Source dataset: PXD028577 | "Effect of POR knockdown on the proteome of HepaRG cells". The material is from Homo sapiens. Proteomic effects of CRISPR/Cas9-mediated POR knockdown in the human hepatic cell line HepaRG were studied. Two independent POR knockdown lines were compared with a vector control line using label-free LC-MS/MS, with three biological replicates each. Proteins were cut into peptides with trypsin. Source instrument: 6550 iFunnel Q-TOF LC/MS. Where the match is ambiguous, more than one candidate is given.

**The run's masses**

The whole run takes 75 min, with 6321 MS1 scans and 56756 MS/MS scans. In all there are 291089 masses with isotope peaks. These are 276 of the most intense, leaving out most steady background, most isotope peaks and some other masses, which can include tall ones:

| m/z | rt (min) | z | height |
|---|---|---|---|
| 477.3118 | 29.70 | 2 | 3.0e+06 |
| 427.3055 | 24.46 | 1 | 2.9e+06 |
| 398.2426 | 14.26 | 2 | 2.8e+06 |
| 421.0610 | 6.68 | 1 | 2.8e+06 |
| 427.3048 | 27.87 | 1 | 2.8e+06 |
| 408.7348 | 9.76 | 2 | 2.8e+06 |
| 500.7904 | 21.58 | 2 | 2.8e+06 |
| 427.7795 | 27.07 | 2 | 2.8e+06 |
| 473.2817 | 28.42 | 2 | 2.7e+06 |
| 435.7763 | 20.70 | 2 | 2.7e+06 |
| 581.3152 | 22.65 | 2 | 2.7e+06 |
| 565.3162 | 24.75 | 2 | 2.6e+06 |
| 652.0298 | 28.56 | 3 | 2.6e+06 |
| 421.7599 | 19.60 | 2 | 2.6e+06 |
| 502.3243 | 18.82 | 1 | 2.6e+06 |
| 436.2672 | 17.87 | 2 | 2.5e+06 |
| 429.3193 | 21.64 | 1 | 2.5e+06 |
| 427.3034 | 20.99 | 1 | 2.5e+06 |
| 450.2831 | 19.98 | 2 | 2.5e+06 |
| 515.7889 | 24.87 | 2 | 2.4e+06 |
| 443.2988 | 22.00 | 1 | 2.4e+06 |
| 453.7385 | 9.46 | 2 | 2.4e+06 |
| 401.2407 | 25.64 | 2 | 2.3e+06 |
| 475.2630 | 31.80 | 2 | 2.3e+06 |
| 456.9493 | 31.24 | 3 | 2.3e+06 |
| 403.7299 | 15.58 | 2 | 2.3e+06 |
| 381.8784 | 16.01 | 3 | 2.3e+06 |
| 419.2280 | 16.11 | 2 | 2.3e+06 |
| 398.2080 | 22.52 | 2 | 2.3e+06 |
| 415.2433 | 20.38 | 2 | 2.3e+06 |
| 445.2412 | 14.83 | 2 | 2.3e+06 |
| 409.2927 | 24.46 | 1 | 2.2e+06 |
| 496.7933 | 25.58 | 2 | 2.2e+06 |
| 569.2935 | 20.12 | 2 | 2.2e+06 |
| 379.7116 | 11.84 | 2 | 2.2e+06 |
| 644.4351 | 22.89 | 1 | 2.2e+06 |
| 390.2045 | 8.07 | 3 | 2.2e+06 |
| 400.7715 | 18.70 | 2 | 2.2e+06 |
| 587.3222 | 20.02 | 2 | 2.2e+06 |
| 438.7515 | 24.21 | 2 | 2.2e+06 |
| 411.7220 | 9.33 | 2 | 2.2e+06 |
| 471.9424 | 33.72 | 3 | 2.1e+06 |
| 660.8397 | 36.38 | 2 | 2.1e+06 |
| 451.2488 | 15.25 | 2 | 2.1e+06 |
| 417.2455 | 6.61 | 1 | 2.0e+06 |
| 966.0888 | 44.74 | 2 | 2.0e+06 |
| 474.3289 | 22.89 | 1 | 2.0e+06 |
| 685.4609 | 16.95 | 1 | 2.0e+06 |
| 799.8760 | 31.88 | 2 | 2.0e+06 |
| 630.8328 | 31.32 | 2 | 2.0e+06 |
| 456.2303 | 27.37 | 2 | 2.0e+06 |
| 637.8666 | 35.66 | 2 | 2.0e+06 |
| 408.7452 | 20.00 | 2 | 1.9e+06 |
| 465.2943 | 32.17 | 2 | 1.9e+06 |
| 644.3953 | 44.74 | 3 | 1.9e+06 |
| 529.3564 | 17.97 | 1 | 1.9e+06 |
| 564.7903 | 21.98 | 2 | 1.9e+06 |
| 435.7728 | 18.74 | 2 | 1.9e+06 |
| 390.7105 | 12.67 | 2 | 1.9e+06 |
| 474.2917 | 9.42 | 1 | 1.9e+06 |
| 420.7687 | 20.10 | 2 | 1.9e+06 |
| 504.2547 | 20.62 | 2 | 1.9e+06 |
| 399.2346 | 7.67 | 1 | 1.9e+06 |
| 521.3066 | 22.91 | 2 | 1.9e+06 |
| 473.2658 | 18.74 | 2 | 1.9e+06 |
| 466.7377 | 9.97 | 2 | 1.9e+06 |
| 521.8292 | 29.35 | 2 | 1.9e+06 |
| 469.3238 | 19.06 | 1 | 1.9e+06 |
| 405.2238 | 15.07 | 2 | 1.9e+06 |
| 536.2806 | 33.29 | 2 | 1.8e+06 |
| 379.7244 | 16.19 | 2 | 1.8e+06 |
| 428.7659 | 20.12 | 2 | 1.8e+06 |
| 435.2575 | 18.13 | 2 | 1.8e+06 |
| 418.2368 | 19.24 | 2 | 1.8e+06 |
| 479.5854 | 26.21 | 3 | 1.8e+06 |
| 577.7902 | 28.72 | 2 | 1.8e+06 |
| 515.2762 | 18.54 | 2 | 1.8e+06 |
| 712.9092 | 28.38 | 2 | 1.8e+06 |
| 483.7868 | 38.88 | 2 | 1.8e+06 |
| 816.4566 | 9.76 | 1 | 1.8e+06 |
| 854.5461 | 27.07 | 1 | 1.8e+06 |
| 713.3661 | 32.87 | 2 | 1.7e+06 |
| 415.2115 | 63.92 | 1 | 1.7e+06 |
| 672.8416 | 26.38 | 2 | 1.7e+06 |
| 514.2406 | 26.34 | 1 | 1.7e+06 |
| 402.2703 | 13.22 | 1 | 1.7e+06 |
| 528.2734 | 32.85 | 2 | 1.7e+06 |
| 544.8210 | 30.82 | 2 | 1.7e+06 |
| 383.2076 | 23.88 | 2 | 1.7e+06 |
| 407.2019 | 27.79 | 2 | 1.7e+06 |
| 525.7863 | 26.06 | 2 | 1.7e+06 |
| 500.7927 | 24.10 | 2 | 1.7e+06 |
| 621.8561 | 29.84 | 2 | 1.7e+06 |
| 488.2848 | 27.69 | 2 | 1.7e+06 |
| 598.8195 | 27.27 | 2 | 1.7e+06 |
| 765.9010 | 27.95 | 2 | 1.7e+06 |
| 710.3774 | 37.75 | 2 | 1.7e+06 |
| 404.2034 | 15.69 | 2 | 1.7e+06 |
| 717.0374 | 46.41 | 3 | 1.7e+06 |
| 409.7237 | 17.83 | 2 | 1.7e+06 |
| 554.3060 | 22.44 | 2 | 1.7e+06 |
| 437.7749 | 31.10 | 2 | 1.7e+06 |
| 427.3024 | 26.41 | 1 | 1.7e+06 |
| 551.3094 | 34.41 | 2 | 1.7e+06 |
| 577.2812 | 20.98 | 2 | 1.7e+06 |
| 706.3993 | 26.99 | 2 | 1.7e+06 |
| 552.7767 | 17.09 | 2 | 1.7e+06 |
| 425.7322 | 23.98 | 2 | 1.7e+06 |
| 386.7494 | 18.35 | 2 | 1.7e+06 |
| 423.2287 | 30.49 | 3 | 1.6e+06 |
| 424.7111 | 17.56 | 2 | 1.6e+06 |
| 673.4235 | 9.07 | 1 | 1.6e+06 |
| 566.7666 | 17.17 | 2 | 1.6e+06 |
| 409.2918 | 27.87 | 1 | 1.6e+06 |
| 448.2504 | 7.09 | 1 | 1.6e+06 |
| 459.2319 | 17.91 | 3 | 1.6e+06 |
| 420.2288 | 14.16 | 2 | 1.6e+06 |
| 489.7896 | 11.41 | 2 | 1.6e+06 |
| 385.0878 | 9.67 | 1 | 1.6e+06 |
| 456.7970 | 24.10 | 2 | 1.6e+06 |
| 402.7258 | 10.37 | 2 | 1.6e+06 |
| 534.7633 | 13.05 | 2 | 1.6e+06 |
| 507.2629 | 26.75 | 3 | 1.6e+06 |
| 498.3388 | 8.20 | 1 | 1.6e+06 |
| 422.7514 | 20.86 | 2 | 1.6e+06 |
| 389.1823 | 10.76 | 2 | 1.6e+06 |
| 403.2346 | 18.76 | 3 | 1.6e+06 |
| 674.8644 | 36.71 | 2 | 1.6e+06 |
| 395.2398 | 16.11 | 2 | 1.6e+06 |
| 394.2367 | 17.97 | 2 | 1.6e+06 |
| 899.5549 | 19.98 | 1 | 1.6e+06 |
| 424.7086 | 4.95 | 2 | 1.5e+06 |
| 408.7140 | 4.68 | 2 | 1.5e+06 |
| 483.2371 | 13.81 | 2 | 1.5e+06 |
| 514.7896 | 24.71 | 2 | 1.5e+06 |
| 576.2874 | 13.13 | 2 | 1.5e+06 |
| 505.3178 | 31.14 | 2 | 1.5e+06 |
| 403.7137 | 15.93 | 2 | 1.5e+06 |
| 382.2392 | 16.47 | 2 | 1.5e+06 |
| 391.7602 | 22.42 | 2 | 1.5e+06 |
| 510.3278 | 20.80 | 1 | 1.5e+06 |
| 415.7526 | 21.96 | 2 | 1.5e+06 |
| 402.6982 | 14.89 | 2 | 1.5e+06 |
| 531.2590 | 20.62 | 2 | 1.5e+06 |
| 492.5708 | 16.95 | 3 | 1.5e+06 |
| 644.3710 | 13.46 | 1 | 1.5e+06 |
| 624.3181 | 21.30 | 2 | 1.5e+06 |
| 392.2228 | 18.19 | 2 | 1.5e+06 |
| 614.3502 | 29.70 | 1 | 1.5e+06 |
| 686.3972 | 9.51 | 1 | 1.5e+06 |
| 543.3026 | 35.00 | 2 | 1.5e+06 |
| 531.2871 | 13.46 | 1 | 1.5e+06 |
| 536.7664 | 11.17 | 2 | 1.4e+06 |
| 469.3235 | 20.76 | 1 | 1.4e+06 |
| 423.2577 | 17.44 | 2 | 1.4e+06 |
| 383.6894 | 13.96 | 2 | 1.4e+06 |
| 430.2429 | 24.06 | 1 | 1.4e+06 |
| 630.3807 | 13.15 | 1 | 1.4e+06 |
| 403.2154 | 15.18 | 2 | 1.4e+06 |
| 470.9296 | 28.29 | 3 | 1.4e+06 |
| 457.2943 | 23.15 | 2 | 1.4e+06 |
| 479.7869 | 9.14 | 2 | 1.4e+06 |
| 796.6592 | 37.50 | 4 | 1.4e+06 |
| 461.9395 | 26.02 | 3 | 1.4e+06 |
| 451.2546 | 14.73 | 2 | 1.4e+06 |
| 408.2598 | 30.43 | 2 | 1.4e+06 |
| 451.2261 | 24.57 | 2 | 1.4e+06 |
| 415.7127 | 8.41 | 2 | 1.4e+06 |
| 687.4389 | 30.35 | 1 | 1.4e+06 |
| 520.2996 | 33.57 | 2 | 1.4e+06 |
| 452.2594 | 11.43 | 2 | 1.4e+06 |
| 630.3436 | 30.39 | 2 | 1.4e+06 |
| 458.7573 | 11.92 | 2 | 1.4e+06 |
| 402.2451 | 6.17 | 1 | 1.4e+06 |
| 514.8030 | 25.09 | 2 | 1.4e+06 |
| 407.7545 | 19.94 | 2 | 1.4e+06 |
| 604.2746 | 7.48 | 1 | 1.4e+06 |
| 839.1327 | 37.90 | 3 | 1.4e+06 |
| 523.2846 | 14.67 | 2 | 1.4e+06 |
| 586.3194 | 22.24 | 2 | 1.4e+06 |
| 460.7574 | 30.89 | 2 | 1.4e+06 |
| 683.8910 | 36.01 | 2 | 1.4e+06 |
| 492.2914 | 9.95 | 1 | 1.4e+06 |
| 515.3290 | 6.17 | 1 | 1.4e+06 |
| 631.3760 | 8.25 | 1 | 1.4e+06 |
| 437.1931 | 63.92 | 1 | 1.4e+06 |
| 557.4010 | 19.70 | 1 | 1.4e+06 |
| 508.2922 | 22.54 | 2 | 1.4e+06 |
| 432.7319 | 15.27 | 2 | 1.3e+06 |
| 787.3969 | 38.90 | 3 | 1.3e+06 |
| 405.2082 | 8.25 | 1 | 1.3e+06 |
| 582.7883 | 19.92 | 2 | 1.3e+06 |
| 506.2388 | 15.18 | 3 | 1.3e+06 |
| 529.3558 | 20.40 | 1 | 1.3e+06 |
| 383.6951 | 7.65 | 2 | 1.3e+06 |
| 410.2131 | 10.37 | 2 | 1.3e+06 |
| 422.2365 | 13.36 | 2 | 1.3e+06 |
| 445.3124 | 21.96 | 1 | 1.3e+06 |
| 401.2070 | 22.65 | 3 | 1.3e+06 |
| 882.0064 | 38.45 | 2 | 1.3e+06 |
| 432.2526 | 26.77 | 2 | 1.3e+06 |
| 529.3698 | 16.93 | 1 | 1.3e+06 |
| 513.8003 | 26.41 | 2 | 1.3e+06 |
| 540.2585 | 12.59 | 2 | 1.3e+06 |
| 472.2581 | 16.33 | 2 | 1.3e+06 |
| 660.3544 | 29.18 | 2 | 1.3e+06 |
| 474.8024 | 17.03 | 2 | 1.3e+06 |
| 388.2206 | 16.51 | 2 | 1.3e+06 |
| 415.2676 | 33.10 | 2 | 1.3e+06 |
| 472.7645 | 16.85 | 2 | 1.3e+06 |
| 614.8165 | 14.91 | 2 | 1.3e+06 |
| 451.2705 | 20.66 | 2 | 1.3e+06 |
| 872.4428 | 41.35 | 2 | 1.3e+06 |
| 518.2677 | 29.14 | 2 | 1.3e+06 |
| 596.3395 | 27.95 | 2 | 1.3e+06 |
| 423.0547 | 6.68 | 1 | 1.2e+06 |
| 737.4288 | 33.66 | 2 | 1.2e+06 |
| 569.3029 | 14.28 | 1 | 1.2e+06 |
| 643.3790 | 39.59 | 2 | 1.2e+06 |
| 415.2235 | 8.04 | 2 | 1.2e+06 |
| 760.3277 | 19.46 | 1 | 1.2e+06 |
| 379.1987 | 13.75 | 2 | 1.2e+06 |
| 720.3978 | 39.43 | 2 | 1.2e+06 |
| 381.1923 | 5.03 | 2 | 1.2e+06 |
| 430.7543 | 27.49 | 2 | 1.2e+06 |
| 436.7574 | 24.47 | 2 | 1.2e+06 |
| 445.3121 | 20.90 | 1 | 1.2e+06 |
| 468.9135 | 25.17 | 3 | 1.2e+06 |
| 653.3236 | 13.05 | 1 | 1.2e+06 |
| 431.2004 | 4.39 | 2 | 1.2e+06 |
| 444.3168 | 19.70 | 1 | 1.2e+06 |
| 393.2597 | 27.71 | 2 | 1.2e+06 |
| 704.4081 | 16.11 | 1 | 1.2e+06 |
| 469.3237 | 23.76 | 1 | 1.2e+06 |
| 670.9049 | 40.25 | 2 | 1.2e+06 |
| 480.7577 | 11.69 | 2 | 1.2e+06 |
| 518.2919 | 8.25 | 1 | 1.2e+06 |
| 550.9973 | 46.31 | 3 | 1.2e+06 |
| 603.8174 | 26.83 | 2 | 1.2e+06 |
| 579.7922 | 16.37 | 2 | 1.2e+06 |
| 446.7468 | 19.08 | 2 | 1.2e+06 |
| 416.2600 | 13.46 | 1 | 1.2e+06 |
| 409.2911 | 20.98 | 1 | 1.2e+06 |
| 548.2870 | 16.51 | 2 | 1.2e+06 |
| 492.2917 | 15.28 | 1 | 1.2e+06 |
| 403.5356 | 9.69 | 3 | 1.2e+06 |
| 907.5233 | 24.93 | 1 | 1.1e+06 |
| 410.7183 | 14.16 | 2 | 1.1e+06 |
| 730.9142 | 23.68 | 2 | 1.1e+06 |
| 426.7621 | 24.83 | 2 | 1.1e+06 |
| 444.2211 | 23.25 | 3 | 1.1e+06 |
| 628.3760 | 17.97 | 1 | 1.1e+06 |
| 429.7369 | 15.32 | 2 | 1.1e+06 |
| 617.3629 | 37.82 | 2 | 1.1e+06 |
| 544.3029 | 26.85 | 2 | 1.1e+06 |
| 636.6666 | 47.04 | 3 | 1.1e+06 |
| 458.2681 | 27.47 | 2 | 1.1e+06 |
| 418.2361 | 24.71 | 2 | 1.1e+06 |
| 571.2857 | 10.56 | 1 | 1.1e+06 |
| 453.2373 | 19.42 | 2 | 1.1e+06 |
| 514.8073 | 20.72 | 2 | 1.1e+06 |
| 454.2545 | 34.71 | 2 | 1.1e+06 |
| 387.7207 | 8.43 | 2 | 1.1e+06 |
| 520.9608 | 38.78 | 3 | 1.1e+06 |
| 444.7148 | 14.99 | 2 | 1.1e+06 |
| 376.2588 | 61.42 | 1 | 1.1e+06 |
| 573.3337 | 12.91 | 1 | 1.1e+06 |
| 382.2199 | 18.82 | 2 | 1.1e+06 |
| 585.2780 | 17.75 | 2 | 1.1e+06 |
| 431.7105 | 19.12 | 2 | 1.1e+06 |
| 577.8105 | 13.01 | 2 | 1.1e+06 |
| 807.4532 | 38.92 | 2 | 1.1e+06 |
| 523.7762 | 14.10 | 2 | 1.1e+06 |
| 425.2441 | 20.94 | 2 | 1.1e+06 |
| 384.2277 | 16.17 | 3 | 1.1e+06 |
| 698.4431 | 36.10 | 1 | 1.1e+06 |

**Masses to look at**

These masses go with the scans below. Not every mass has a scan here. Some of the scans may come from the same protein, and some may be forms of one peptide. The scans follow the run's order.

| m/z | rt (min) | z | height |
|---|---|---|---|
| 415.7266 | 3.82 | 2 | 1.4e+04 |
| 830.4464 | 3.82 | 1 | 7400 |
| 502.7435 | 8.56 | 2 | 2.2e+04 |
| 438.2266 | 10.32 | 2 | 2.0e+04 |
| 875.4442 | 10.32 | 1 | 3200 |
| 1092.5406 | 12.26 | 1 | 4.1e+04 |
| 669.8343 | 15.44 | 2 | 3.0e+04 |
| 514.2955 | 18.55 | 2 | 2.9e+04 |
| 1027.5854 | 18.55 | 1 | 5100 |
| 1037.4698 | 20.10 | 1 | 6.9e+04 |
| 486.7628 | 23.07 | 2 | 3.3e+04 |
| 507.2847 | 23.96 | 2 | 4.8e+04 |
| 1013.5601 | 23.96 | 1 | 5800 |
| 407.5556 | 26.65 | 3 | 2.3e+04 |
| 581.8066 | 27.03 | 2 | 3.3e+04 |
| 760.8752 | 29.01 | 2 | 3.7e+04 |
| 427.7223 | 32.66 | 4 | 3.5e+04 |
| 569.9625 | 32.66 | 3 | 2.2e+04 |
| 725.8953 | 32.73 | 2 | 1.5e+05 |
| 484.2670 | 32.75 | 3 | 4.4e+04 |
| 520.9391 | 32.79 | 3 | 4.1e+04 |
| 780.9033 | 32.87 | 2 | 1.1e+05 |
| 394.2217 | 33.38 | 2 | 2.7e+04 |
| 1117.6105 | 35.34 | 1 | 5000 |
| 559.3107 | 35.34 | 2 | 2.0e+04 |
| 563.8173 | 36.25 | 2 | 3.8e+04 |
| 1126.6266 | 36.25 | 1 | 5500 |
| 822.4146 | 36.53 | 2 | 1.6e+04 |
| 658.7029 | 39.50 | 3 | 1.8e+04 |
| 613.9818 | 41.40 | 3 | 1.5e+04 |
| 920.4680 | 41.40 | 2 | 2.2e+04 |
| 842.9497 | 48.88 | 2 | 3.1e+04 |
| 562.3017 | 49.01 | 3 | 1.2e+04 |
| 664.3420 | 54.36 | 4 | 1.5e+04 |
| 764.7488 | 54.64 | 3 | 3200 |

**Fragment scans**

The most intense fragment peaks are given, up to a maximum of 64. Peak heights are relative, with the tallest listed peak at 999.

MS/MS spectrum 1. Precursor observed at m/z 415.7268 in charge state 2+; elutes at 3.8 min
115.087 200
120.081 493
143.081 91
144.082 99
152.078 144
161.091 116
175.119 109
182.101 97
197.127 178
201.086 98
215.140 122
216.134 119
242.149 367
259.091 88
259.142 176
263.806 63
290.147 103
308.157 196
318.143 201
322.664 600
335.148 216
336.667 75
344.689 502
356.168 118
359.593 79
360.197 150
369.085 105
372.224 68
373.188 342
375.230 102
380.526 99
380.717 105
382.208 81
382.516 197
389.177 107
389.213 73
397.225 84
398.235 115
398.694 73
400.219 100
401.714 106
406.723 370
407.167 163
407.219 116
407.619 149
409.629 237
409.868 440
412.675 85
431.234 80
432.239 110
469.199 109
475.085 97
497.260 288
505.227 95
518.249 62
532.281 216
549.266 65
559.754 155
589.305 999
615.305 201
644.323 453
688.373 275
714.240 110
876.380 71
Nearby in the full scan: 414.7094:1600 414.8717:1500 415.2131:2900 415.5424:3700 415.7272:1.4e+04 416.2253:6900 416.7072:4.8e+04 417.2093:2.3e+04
Potential peptides:
* AAVGTAGQR 0.99
Explained peaks: 175.12 y1, 360.20 y3, 431.23 y4, 532.28 y5, 589.31 y6, 688.37 y7, 344.69 y7++, 143.08 b2, 242.15 b3, 400.22 b5, 382.21 b5-H2O, 115.09 a2, 372.22 a5, 406.72 parent-H2O++, 407.22 parent-NH3++

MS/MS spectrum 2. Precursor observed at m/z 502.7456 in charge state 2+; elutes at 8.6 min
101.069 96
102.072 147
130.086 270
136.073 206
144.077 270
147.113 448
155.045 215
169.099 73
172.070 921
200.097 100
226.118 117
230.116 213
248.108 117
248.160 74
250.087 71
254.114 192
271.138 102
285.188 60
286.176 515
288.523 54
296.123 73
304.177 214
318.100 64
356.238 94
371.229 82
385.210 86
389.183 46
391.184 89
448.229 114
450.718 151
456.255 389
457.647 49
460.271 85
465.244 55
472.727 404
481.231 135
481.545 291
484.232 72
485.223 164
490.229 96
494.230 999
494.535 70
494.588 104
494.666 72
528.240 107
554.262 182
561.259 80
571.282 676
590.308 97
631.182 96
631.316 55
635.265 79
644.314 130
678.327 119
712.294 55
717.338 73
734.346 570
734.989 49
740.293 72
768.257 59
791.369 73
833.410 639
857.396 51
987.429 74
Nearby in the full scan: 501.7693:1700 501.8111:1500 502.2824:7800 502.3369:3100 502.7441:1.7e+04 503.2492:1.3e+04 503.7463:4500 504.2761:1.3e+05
Potential peptides:
* [Carbamyl]-QVYDAHTK 0.80
Explained peaks: 147.11 y1, 248.16 y2, 456.26 y4, 571.28 y5, 734.35 y6, 833.41 y7, 172.07 b1, 271.14 b2, 130.09 y1-NH3, 554.26 y5-NH3, 254.11 b2-NH3, 740.29 b6-NH3, 144.08 a1, 494.23 parent-NH3++, 101.07 imm. Q, 136.07 imm. Y

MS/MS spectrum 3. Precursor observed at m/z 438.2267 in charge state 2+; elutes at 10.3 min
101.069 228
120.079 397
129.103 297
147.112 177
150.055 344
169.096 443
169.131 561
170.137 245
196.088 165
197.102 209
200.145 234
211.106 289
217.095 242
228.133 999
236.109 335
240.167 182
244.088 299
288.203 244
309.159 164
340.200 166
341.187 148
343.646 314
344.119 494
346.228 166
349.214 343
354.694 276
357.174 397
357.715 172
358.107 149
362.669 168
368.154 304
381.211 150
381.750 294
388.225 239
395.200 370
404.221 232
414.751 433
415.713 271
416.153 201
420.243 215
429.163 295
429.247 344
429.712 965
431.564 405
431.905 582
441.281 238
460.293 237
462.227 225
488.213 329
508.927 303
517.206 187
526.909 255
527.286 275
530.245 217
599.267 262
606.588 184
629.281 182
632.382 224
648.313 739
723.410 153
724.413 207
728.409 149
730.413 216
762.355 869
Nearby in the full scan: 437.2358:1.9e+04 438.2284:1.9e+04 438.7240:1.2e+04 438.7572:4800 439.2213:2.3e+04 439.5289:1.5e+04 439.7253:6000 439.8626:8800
Potential peptides:
* INEMVNR 0.90
Explained peaks: 388.23 y3, 648.31 y5, 762.36 y6, 228.13 b2, 357.17 b3, 488.21 b4, 211.11 b2-NH3, 429.71 parent-NH3++

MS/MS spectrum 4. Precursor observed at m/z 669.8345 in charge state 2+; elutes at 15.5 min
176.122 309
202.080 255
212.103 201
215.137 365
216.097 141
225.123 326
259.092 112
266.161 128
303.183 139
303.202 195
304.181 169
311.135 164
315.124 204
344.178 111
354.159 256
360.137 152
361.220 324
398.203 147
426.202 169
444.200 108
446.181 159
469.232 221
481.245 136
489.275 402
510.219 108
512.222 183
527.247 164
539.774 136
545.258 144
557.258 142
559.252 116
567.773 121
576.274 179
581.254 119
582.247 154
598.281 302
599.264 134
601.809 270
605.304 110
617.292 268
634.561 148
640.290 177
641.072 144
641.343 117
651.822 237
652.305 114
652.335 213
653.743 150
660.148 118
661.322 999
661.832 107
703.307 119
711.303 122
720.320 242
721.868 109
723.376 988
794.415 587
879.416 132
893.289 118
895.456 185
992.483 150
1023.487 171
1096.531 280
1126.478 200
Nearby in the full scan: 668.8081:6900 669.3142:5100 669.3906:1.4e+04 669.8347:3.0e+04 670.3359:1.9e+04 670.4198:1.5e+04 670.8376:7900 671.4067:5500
Potential peptides:
* ELSNTAAYQSVR 0.99
Explained peaks: 361.22 y3, 489.28 y4, 652.34 y5, 723.38 y6, 794.42 y7, 895.46 y8, 1096.53 y10, 605.30 y11++, 444.20 b4, 545.26 b5, 992.48 y9-NH3, 539.77 y10-H2O++, 225.12 b2-H2O, 426.20 b4-H2O, 527.25 b5-H2O, 598.28 b6-H2O, 599.26 b6-NH3, 215.14 a2, 661.32 parent-NH3++, 202.08 int SN, 216.10 int NT

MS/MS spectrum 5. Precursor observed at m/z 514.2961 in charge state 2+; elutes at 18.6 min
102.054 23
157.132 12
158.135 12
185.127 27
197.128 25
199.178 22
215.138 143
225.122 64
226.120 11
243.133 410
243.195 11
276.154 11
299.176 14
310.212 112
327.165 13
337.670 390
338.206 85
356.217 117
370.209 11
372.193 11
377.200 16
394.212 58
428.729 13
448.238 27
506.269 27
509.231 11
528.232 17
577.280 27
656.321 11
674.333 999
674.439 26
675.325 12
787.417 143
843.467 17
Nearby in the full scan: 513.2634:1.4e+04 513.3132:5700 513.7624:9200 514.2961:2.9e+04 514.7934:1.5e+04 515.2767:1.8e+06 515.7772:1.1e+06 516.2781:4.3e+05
Potential peptides:
* ALNAVNLANK 0.90
Explained peaks: 843.47 y8, 185.13 b2, 299.18 b3, 370.21 b4, 157.13 a2
Probably co-isolated: ELIPEATEK/2 at m/z 515.28, with 243.13 b2, 276.15 y2, 356.22 b3, 377.20 y3, 448.24 y4, 577.28 y5, 674.33 y6, 787.42 y7

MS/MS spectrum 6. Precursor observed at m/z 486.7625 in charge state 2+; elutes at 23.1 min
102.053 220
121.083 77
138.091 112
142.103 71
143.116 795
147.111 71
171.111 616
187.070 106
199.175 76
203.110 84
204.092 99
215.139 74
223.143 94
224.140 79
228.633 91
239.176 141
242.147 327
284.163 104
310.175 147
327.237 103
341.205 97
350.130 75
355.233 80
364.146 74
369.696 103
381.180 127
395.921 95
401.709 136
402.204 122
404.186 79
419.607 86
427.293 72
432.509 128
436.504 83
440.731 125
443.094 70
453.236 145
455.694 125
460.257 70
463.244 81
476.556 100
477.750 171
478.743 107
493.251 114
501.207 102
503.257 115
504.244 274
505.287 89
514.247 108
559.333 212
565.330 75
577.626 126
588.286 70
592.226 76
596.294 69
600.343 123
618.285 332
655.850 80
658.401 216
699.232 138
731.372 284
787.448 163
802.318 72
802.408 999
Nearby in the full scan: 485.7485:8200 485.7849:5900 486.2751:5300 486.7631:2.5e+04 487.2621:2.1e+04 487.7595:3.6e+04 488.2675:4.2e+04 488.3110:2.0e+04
Potential peptides:
* GIALDPAMGK 0.99
Explained peaks: 147.11 y1, 503.26 y5, 618.29 y6, 731.37 y7, 802.41 y8, 401.71 y8++, 171.11 b2, 242.15 b3, 355.23 b4, 224.14 b3-H2O, 143.12 a2, 327.24 a4, 477.75 parent-H2O++

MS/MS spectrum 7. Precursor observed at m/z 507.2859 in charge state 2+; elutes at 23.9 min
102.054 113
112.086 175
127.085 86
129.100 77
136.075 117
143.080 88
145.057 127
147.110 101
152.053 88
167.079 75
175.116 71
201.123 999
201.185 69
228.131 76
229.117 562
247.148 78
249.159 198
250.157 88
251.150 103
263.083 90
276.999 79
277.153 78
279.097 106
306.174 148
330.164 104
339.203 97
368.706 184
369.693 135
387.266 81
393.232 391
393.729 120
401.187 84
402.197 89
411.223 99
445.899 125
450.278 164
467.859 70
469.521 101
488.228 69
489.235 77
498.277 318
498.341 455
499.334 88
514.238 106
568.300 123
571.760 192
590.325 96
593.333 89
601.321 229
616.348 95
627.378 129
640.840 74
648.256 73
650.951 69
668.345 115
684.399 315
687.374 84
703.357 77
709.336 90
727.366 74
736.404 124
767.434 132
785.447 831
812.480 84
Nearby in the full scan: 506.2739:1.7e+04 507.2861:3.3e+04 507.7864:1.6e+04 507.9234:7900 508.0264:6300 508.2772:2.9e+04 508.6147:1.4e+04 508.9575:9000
Potential peptides:
* DITGEPLIR 0.99
Explained peaks: 175.12 y1, 498.34 y4, 627.38 y5, 684.40 y6, 785.45 y7, 229.12 b2, 330.16 b3, 767.43 y7-H2O, 201.12 a2, 498.28 parent-H2O++, 102.05 imm. E, 112.09 imm. R-NH3

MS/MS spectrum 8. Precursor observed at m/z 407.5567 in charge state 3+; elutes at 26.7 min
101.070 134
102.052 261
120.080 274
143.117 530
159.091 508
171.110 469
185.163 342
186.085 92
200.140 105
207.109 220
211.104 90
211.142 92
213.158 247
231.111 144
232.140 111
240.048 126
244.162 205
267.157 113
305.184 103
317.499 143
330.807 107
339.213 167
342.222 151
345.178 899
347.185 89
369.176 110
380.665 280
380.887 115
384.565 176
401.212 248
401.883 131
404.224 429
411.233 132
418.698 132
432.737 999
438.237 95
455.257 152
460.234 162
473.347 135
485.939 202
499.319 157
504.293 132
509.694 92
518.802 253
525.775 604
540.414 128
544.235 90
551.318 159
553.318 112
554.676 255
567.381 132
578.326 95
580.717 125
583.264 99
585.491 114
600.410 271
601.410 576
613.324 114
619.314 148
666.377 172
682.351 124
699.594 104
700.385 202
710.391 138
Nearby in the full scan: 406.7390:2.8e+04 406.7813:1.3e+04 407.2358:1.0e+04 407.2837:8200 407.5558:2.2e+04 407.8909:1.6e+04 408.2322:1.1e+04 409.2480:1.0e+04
Potential peptides:
* GLWGPVHELGR 0.99
Explained peaks: 232.14 y2, 710.39 y6, 404.22 y7++, 432.74 y8++, 525.78 y9++, 171.11 b2, 347.19 y6-NH3++, 143.12 a2, 401.88 parent-NH3+++, 159.09 imm. W

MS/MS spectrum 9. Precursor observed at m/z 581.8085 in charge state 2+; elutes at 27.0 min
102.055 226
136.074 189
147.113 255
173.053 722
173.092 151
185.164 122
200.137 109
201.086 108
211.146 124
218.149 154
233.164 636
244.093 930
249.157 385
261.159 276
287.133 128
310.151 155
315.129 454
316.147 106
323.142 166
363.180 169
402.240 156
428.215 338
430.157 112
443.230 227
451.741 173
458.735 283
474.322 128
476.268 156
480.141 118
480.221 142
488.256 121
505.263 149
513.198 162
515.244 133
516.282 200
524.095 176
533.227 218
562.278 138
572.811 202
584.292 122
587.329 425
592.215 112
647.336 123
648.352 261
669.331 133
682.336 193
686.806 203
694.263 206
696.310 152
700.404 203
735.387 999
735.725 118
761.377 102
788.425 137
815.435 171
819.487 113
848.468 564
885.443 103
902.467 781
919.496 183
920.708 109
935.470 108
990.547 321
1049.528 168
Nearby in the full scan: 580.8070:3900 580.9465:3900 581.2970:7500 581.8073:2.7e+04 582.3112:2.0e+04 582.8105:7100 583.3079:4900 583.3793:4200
Potential peptides:
* LFSDIANINR 0.90
Explained peaks: 402.24 y3, 516.28 y4, 587.33 y5, 700.40 y6, 815.44 y7, 902.47 y8, 451.74 y8++, 1049.53 y9, 261.16 b2, 647.34 b6, 761.38 b7, 885.44 y8-NH3, 443.23 y8-NH3++, 233.16 a2, 572.81 parent-H2O++, 316.15 int SDI

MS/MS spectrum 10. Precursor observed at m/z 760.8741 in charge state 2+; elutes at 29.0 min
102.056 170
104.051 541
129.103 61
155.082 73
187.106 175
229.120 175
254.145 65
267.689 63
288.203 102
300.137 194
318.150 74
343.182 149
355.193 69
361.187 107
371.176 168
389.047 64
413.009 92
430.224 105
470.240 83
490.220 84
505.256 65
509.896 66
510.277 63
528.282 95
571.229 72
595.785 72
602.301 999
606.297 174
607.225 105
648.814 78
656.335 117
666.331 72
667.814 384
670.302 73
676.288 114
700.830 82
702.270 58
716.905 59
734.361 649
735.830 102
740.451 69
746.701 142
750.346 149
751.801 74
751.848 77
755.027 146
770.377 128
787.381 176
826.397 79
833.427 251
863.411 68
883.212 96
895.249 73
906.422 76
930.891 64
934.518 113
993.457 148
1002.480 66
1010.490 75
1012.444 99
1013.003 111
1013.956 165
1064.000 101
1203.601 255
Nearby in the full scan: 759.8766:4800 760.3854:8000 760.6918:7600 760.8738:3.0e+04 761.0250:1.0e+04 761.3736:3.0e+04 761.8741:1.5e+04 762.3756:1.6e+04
Potential peptides:
* VSMPIC[Carbamidomethyl]VGATAMQR 0.99
Explained peaks: 505.26 y4, 606.30 y5, 734.36 y7, 833.43 y8, 993.46 y9, 1203.60 y11, 602.30 y11++, 667.81 y12++, 187.11 b2, 318.15 b3, 528.28 b5, 787.38 b7, 300.14 b3-H2O, 510.28 b5-H2O, 670.30 b6-H2O, 826.40 b8-H2O, 371.18 int PIC[Carbamidomethyl], 470.24 int PIC[Carbamidomethyl]V, 104.05 imm. M

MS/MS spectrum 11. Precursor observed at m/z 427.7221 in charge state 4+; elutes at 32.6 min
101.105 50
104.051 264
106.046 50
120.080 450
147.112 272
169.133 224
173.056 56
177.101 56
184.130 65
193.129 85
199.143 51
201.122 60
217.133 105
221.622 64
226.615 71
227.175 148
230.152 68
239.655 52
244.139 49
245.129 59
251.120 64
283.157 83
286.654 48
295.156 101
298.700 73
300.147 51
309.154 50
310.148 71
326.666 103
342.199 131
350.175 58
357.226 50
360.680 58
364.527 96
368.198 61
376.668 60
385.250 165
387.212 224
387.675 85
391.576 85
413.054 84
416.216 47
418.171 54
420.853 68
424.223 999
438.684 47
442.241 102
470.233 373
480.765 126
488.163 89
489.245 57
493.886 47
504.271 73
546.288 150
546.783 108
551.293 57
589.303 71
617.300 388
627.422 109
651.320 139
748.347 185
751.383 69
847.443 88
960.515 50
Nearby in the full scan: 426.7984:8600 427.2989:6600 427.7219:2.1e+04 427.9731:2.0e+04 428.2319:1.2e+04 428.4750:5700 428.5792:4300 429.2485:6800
Potential peptides:
* SRPEFMLPVHFYGK 0.99
Explained peaks: 147.11 y1, 651.32 y5, 847.44 y7, 424.22 y7++, 960.52 y8, 480.77 y8++, 546.29 y9++, 364.53 y9+++, 244.14 b2, 470.23 b4, 617.30 b5, 309.15 b5++, 748.35 b6, 226.62 b4-H2O++, 300.15 b5-H2O++, 442.24 a4, 589.30 a5, 245.13 int ML, 101.11 imm. K, 104.05 imm. M, 120.08 imm. F

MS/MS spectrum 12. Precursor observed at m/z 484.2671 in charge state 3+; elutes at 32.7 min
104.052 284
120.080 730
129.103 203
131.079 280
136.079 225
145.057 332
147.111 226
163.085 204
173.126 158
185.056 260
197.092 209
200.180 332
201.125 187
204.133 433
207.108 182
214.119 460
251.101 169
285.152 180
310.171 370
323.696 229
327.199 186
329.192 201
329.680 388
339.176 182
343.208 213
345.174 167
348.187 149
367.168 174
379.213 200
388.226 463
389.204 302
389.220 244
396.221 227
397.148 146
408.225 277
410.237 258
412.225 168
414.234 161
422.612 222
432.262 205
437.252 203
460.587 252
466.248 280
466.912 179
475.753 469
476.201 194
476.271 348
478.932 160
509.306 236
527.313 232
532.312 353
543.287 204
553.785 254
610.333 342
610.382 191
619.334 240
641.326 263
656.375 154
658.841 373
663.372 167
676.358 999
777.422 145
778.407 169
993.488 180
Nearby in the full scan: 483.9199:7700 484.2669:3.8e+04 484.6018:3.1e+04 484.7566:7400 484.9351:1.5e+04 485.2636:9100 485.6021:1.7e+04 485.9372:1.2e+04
Potential peptides:
* VNLLSFTGSTQVGK 0.99
Explained peaks: 147.11 y1, 204.13 y2, 619.33 y6, 310.17 y6++, 676.36 y7, 389.20 y8++, 214.12 b2, 327.20 b3, 527.31 b5, 129.10 y1-H2O, 414.23 y4-NH3, 329.68 y7-H2O++, 993.49 y10-H2O, 553.79 y11-H2O++, 610.33 y12-H2O++, 197.09 b2-NH3, 509.31 b5-H2O, 656.38 b6-H2O, 285.15 int QVG, 348.19 int LSF, 120.08 imm. F

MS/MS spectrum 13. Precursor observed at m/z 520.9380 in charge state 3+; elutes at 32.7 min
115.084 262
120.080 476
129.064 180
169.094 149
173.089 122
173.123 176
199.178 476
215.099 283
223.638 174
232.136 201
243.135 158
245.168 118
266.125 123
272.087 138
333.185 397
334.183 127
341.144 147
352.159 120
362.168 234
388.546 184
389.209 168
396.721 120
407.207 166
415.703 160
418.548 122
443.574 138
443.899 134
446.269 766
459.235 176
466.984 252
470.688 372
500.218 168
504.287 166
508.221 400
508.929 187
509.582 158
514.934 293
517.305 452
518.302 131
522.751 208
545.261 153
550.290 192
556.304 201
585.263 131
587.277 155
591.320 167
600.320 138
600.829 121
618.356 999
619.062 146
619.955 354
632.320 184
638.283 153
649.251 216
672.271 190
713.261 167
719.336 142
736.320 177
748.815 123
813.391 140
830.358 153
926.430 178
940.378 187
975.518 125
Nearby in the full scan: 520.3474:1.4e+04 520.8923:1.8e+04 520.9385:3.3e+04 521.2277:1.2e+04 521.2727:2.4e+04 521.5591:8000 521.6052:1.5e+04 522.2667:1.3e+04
Potential peptides:
* VDFPQDQLTALTGR 0.99
Explained peaks: 232.14 y2, 333.19 y3, 446.27 y4, 223.64 y4++, 517.31 y5, 618.36 y6, 600.32 y11++, 215.10 b2, 362.17 b3, 587.28 b5, 830.36 b7, 591.32 y11-H2O++, 926.43 b8-NH3, 514.93 parent-H2O+++, 341.14 int PQD, 120.08 imm. F

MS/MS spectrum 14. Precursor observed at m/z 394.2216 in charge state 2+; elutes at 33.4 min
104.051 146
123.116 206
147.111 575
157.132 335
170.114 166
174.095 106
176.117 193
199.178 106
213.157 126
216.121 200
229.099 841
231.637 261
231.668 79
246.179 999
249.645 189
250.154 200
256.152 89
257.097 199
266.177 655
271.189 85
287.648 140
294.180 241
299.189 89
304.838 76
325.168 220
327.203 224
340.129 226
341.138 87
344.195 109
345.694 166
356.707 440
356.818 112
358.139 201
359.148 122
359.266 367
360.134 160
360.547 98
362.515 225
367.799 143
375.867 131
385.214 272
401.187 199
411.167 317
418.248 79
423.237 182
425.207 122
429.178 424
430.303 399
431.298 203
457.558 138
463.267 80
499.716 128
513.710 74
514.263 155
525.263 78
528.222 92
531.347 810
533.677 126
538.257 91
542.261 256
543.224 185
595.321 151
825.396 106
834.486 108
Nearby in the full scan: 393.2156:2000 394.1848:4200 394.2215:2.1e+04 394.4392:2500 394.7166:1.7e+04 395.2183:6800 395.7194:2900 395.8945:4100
Potential peptides:
* C[Pyro-carbamidomethyl]LTAIVK 0.55
Explained peaks: 147.11 y1, 246.18 y2, 359.27 y3, 430.30 y4, 531.35 y5, 266.18 y5++, 257.10 b2, 358.14 b3, 429.18 b4, 542.26 b5, 340.13 b3-H2O, 411.17 b4-H2O, 229.10 a2, 514.26 a5, 385.21 parent-H2O++, 213.16 int IV

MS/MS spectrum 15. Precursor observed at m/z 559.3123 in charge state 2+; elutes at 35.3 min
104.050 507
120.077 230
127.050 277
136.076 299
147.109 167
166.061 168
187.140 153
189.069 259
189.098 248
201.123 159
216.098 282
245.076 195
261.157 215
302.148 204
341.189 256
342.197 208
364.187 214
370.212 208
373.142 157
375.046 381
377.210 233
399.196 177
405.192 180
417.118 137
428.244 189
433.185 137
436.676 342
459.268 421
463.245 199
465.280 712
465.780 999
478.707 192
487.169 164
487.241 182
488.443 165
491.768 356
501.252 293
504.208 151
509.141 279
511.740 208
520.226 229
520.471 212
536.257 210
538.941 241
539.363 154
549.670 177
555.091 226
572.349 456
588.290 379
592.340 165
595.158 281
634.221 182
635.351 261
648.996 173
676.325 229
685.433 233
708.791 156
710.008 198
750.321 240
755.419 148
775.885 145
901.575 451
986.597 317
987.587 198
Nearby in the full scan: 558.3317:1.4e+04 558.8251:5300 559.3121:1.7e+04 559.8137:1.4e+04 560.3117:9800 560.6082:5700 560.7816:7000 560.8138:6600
Potential peptides:
* MGPFLLNAVR 0.99
Explained peaks: 459.27 y4, 572.35 y5, 685.43 y6, 465.28 y8++, 986.60 y9, 189.07 b2, 433.19 b4, 405.19 a4, 104.05 imm. M

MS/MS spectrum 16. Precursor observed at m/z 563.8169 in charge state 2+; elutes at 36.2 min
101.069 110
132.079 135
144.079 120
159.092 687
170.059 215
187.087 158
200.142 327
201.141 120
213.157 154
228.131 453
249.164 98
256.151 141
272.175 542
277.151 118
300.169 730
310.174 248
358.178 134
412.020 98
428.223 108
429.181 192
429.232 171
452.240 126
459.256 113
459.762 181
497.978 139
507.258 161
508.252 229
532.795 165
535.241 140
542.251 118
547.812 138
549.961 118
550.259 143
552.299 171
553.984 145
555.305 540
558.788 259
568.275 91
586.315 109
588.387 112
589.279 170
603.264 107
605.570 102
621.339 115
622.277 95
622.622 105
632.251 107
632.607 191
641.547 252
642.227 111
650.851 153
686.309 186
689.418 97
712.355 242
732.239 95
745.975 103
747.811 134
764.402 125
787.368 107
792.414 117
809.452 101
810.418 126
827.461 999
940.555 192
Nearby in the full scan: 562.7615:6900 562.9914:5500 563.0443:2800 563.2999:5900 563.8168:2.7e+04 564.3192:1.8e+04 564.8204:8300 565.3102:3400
Potential peptides:
* WLQLYIYK 0.99
Explained peaks: 310.17 y2, 586.32 y4, 827.46 y6, 940.56 y7, 300.17 b2, 428.22 b3, 272.18 a2, 555.31 parent-NH3++, 101.07 imm. Q, 159.09 imm. W

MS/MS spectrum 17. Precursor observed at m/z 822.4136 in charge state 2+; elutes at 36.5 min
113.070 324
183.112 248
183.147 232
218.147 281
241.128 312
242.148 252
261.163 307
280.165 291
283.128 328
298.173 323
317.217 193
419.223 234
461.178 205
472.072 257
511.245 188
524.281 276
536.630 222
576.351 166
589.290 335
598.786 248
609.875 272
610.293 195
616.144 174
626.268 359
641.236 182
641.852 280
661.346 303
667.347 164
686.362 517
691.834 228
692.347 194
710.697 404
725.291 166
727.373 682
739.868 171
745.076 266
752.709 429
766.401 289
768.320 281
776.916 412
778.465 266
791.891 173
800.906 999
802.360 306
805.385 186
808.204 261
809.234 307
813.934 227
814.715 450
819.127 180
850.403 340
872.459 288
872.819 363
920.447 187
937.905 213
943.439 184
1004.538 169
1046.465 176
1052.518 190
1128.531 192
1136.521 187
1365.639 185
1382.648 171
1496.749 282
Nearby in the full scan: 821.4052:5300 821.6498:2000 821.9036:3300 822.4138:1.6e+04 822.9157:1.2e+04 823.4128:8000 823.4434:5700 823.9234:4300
Potential peptides:
* [Carbamyl]-FPSLLTHNENMVAK 0.30
Explained peaks: 218.15 y2, 317.22 y3, 805.39 y7, 727.37 y13++, 598.79 b10++

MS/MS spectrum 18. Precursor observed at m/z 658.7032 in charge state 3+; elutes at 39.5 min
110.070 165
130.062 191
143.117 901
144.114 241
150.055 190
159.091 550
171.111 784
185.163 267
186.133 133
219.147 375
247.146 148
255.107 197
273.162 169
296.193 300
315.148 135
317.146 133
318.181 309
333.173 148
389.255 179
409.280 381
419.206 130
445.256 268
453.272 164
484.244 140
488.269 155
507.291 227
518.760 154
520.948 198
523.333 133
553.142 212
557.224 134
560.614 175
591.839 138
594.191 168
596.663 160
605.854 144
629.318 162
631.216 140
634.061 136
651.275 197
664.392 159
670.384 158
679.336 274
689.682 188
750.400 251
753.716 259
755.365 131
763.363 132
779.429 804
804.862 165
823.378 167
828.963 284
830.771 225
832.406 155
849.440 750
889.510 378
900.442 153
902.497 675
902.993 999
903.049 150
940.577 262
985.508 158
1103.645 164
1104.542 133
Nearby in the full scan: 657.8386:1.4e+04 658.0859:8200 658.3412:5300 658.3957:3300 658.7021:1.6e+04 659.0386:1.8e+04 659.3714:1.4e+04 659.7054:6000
Potential peptides:
* AVFVGRPIVWGLAFQGEK 0.90
Explained peaks: 333.17 y3, 679.34 y6, 849.44 y8, 779.43 y14++, 828.96 y15++, 902.50 y16++, 171.11 b2, 318.18 b3, 591.84 b11++, 832.41 y8-NH3, 143.12 a2, 159.09 imm. W, 902.99 y16++ isotope

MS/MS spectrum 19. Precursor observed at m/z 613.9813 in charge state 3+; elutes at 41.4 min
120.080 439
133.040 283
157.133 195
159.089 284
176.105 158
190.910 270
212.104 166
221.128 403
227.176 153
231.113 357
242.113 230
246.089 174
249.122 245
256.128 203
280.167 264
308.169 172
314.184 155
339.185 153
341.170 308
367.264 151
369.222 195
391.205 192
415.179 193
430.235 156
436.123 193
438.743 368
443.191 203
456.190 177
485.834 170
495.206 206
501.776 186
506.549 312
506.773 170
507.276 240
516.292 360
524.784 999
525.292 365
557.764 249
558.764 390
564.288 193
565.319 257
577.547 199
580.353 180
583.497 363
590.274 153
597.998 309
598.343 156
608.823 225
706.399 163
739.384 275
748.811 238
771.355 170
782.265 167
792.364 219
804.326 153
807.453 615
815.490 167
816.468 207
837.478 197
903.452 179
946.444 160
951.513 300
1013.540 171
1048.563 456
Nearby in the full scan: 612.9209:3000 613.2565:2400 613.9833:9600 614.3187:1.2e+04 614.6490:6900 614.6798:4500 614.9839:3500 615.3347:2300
Potential peptides:
* FTNMLGQPGSTALDLFK 0.90
Explained peaks: 706.40 y6, 807.45 y7, 951.51 y9, 1048.56 y10, 524.78 y10++, 739.38 y14++, 249.12 b2, 792.36 b7, 946.44 b9, 438.74 y8-H2O++, 231.11 b2-H2O, 221.13 a2, 242.11 int PGS, 120.08 imm. F

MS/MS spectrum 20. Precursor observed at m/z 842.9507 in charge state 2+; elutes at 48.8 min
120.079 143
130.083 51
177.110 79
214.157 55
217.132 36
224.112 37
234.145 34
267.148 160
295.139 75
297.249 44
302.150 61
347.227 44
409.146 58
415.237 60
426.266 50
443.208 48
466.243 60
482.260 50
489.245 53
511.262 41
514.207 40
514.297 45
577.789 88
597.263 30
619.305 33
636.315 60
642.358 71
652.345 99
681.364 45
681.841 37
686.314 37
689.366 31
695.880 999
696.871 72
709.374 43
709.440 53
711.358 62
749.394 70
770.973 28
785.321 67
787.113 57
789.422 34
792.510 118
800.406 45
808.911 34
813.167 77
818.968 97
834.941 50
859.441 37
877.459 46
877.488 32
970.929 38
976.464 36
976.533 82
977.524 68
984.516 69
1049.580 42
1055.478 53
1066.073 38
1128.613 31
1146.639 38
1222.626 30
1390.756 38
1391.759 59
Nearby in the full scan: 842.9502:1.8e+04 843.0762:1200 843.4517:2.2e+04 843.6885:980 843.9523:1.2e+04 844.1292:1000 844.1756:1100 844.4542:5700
Potential peptides:
* FFPFGLVQLSSDLSK 0.99
Explained peaks: 234.15 y2, 347.23 y3, 636.32 y6, 749.39 y7, 877.46 y8, 976.53 y9, 1146.64 y11, 1390.76 y13, 695.88 y13++, 295.14 b2, 709.37 b6, 1049.58 b9, 619.31 y6-NH3, 859.44 y8-H2O, 1128.61 y11-H2O, 267.15 a2, 302.15 int PFG, 514.30 int PFGLV, 642.36 int PFGLVQ, 120.08 imm. F, 1391.76 y13 isotope

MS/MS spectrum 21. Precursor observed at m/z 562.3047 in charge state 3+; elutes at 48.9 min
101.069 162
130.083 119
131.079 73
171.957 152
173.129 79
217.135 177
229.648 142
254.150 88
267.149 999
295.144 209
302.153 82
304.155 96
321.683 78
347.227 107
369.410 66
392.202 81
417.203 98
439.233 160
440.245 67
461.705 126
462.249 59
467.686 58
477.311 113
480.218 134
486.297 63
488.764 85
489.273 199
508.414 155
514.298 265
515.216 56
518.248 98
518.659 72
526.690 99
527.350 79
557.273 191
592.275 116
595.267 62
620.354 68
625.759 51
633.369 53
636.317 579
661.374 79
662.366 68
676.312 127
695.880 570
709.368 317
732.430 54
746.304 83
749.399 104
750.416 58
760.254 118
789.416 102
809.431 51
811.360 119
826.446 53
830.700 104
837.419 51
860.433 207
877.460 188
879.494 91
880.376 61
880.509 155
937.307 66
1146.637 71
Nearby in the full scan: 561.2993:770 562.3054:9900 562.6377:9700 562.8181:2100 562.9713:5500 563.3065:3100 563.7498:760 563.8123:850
The same neutral mass as scan 20, in a different charge state and at about the same time. The peaks in common include that scan's b2, b6, y3, y6, y7, y8, y11 and y13++.
Potential peptides:
* FFPFGLVQLSSDLSK 0.99
Explained peaks: 347.23 y3, 462.25 y4, 636.32 y6, 749.40 y7, 877.46 y8, 439.23 y8++, 488.76 y9++, 1146.64 y11, 695.88 y13++, 295.14 b2, 709.37 b6, 860.43 y8-NH3, 267.15 a2, 514.30 int PFGLV, 101.07 imm. Q

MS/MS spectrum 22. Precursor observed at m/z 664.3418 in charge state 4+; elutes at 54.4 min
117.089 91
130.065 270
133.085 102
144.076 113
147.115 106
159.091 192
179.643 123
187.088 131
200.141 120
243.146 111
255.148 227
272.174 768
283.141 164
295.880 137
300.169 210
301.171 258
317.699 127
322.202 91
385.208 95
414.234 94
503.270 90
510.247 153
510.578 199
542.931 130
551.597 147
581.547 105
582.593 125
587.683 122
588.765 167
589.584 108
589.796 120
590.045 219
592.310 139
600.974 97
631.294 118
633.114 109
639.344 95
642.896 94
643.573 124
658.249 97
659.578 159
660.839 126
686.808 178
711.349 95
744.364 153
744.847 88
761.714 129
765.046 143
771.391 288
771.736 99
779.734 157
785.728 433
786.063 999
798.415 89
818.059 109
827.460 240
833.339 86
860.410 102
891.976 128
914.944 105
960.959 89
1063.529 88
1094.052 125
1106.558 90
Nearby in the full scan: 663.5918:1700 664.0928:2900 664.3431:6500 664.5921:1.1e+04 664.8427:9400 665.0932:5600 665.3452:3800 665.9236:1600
Potential peptides: not identified

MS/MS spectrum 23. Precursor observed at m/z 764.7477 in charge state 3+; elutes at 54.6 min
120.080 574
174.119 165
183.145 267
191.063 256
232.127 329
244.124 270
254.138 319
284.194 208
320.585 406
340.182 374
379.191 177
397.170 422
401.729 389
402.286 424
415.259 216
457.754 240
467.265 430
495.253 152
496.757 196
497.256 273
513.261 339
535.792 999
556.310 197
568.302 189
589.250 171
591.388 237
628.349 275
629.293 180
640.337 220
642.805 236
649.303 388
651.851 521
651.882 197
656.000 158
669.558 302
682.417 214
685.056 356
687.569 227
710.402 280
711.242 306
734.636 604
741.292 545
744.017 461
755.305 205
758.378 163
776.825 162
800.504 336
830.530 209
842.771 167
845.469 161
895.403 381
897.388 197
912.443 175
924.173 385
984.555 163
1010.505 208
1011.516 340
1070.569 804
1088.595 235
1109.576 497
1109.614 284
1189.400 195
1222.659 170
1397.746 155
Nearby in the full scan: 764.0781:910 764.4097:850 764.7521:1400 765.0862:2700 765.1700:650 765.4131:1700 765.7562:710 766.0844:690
Potential peptides:
* QLDGVPATIDVLPEIVEAVEGK 0.60
Explained peaks: 1070.57 y10, 535.79 y10++, 1397.75 y13, 513.26 b5, 1010.51 b10, 1109.58 b11, 1222.66 b12, 397.17 b4-NH3, 495.25 b5-H2O

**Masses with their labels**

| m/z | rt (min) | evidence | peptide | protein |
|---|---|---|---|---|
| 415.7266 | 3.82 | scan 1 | AAVGTAGQR | ALDH7A1 |
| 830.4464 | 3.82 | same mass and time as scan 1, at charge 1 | AAVGTAGQR | ALDH7A1 |
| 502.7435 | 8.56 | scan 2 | [Carbamyl]-QVYDAHTK (uncertain) | CAV1, if the peptide is right |
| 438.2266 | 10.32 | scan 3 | INEMVNR | NAGK |
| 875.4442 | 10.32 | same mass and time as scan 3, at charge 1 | INEMVNR | NAGK |
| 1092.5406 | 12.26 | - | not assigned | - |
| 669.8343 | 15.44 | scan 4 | ELSNTAAYQSVR | SIAE |
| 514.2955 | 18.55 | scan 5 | ALNAVNLANK | TEX11 |
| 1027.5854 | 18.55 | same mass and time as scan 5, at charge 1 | ALNAVNLANK | TEX11 |
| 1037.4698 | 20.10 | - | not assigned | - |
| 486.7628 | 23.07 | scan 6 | GIALDPAMGK | LRP1 |
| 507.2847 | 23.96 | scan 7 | DITGEPLIR | AK2 |
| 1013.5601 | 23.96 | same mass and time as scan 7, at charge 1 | DITGEPLIR | AK2 |
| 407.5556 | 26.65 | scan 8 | GLWGPVHELGR | TCAF1 |
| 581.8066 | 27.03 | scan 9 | LFSDIANINR | TEX11 |
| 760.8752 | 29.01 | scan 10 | VSMPIC[Carbamidomethyl]VGATAMQR | HAO1 |
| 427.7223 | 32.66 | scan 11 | SRPEFMLPVHFYGK | PYGL |
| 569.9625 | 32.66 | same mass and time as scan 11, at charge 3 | SRPEFMLPVHFYGK | PYGL |
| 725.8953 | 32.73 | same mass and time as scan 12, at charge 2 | VNLLSFTGSTQVGK | ALDH7A1 |
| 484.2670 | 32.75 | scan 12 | VNLLSFTGSTQVGK | ALDH7A1 |
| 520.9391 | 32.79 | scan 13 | VDFPQDQLTALTGR | MDH2 |
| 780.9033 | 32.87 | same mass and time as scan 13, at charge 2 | VDFPQDQLTALTGR | MDH2 |
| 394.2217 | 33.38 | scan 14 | C[Pyro-carbamidomethyl]LTAIVK (uncertain) | ANXA1, if the peptide is right |
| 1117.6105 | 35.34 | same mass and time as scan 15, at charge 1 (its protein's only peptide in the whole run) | MGPFLLNAVR | TCAF2 (rests on one peptide) |
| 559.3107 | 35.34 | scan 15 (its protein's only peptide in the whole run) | MGPFLLNAVR | TCAF2 (rests on one peptide) |
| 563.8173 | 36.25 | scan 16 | WLQLYIYK | HAO1 |
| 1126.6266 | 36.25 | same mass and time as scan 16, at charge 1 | WLQLYIYK | HAO1 |
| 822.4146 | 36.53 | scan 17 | [Carbamyl]-FPSLLTHNENMVAK (only a guess) | RPL10A, if the peptide is right |
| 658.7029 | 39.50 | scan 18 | AVFVGRPIVWGLAFQGEK | HAO1 |
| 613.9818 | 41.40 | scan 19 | FTNMLGQPGSTALDLFK | PRPF40A |
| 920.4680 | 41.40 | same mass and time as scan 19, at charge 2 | FTNMLGQPGSTALDLFK | PRPF40A |
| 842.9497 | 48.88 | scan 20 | FFPFGLVQLSSDLSK | SIAE |
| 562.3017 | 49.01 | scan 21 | FFPFGLVQLSSDLSK | SIAE |
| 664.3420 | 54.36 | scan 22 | not assigned | - |
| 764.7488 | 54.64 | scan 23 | QLDGVPATIDVLPEIVEAVEGK (uncertain) | HAO1, if the peptide is right |

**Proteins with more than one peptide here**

- Scans 1 and 12: 2 peptides of Alpha-aminoadipic semialdehyde dehydrogenase (ALDH7A1, P49419). These scans cover residues 267-280 and 321-329 of its 539 residues.
- Scans 4, 20 and 21: 2 peptides of Sialate O-acetylesterase (SIAE, Q9HAT2). These scans cover residues 142-153 and 315-329 of its 523 residues.
- Scans 5 and 9: 2 peptides of Testis-expressed protein 11 (TEX11, Q8IYF3). These scans cover residues 49-58 and 287-296 of its 940 residues.
- Scans 10, 16 and 18: 3 peptides of 2-Hydroxyacid oxidase 1 (HAO1, Q9UJM8). These scans cover residues 71-84, 128-135 and 310-327 of its 370 residues. Scan 23 may belong here too.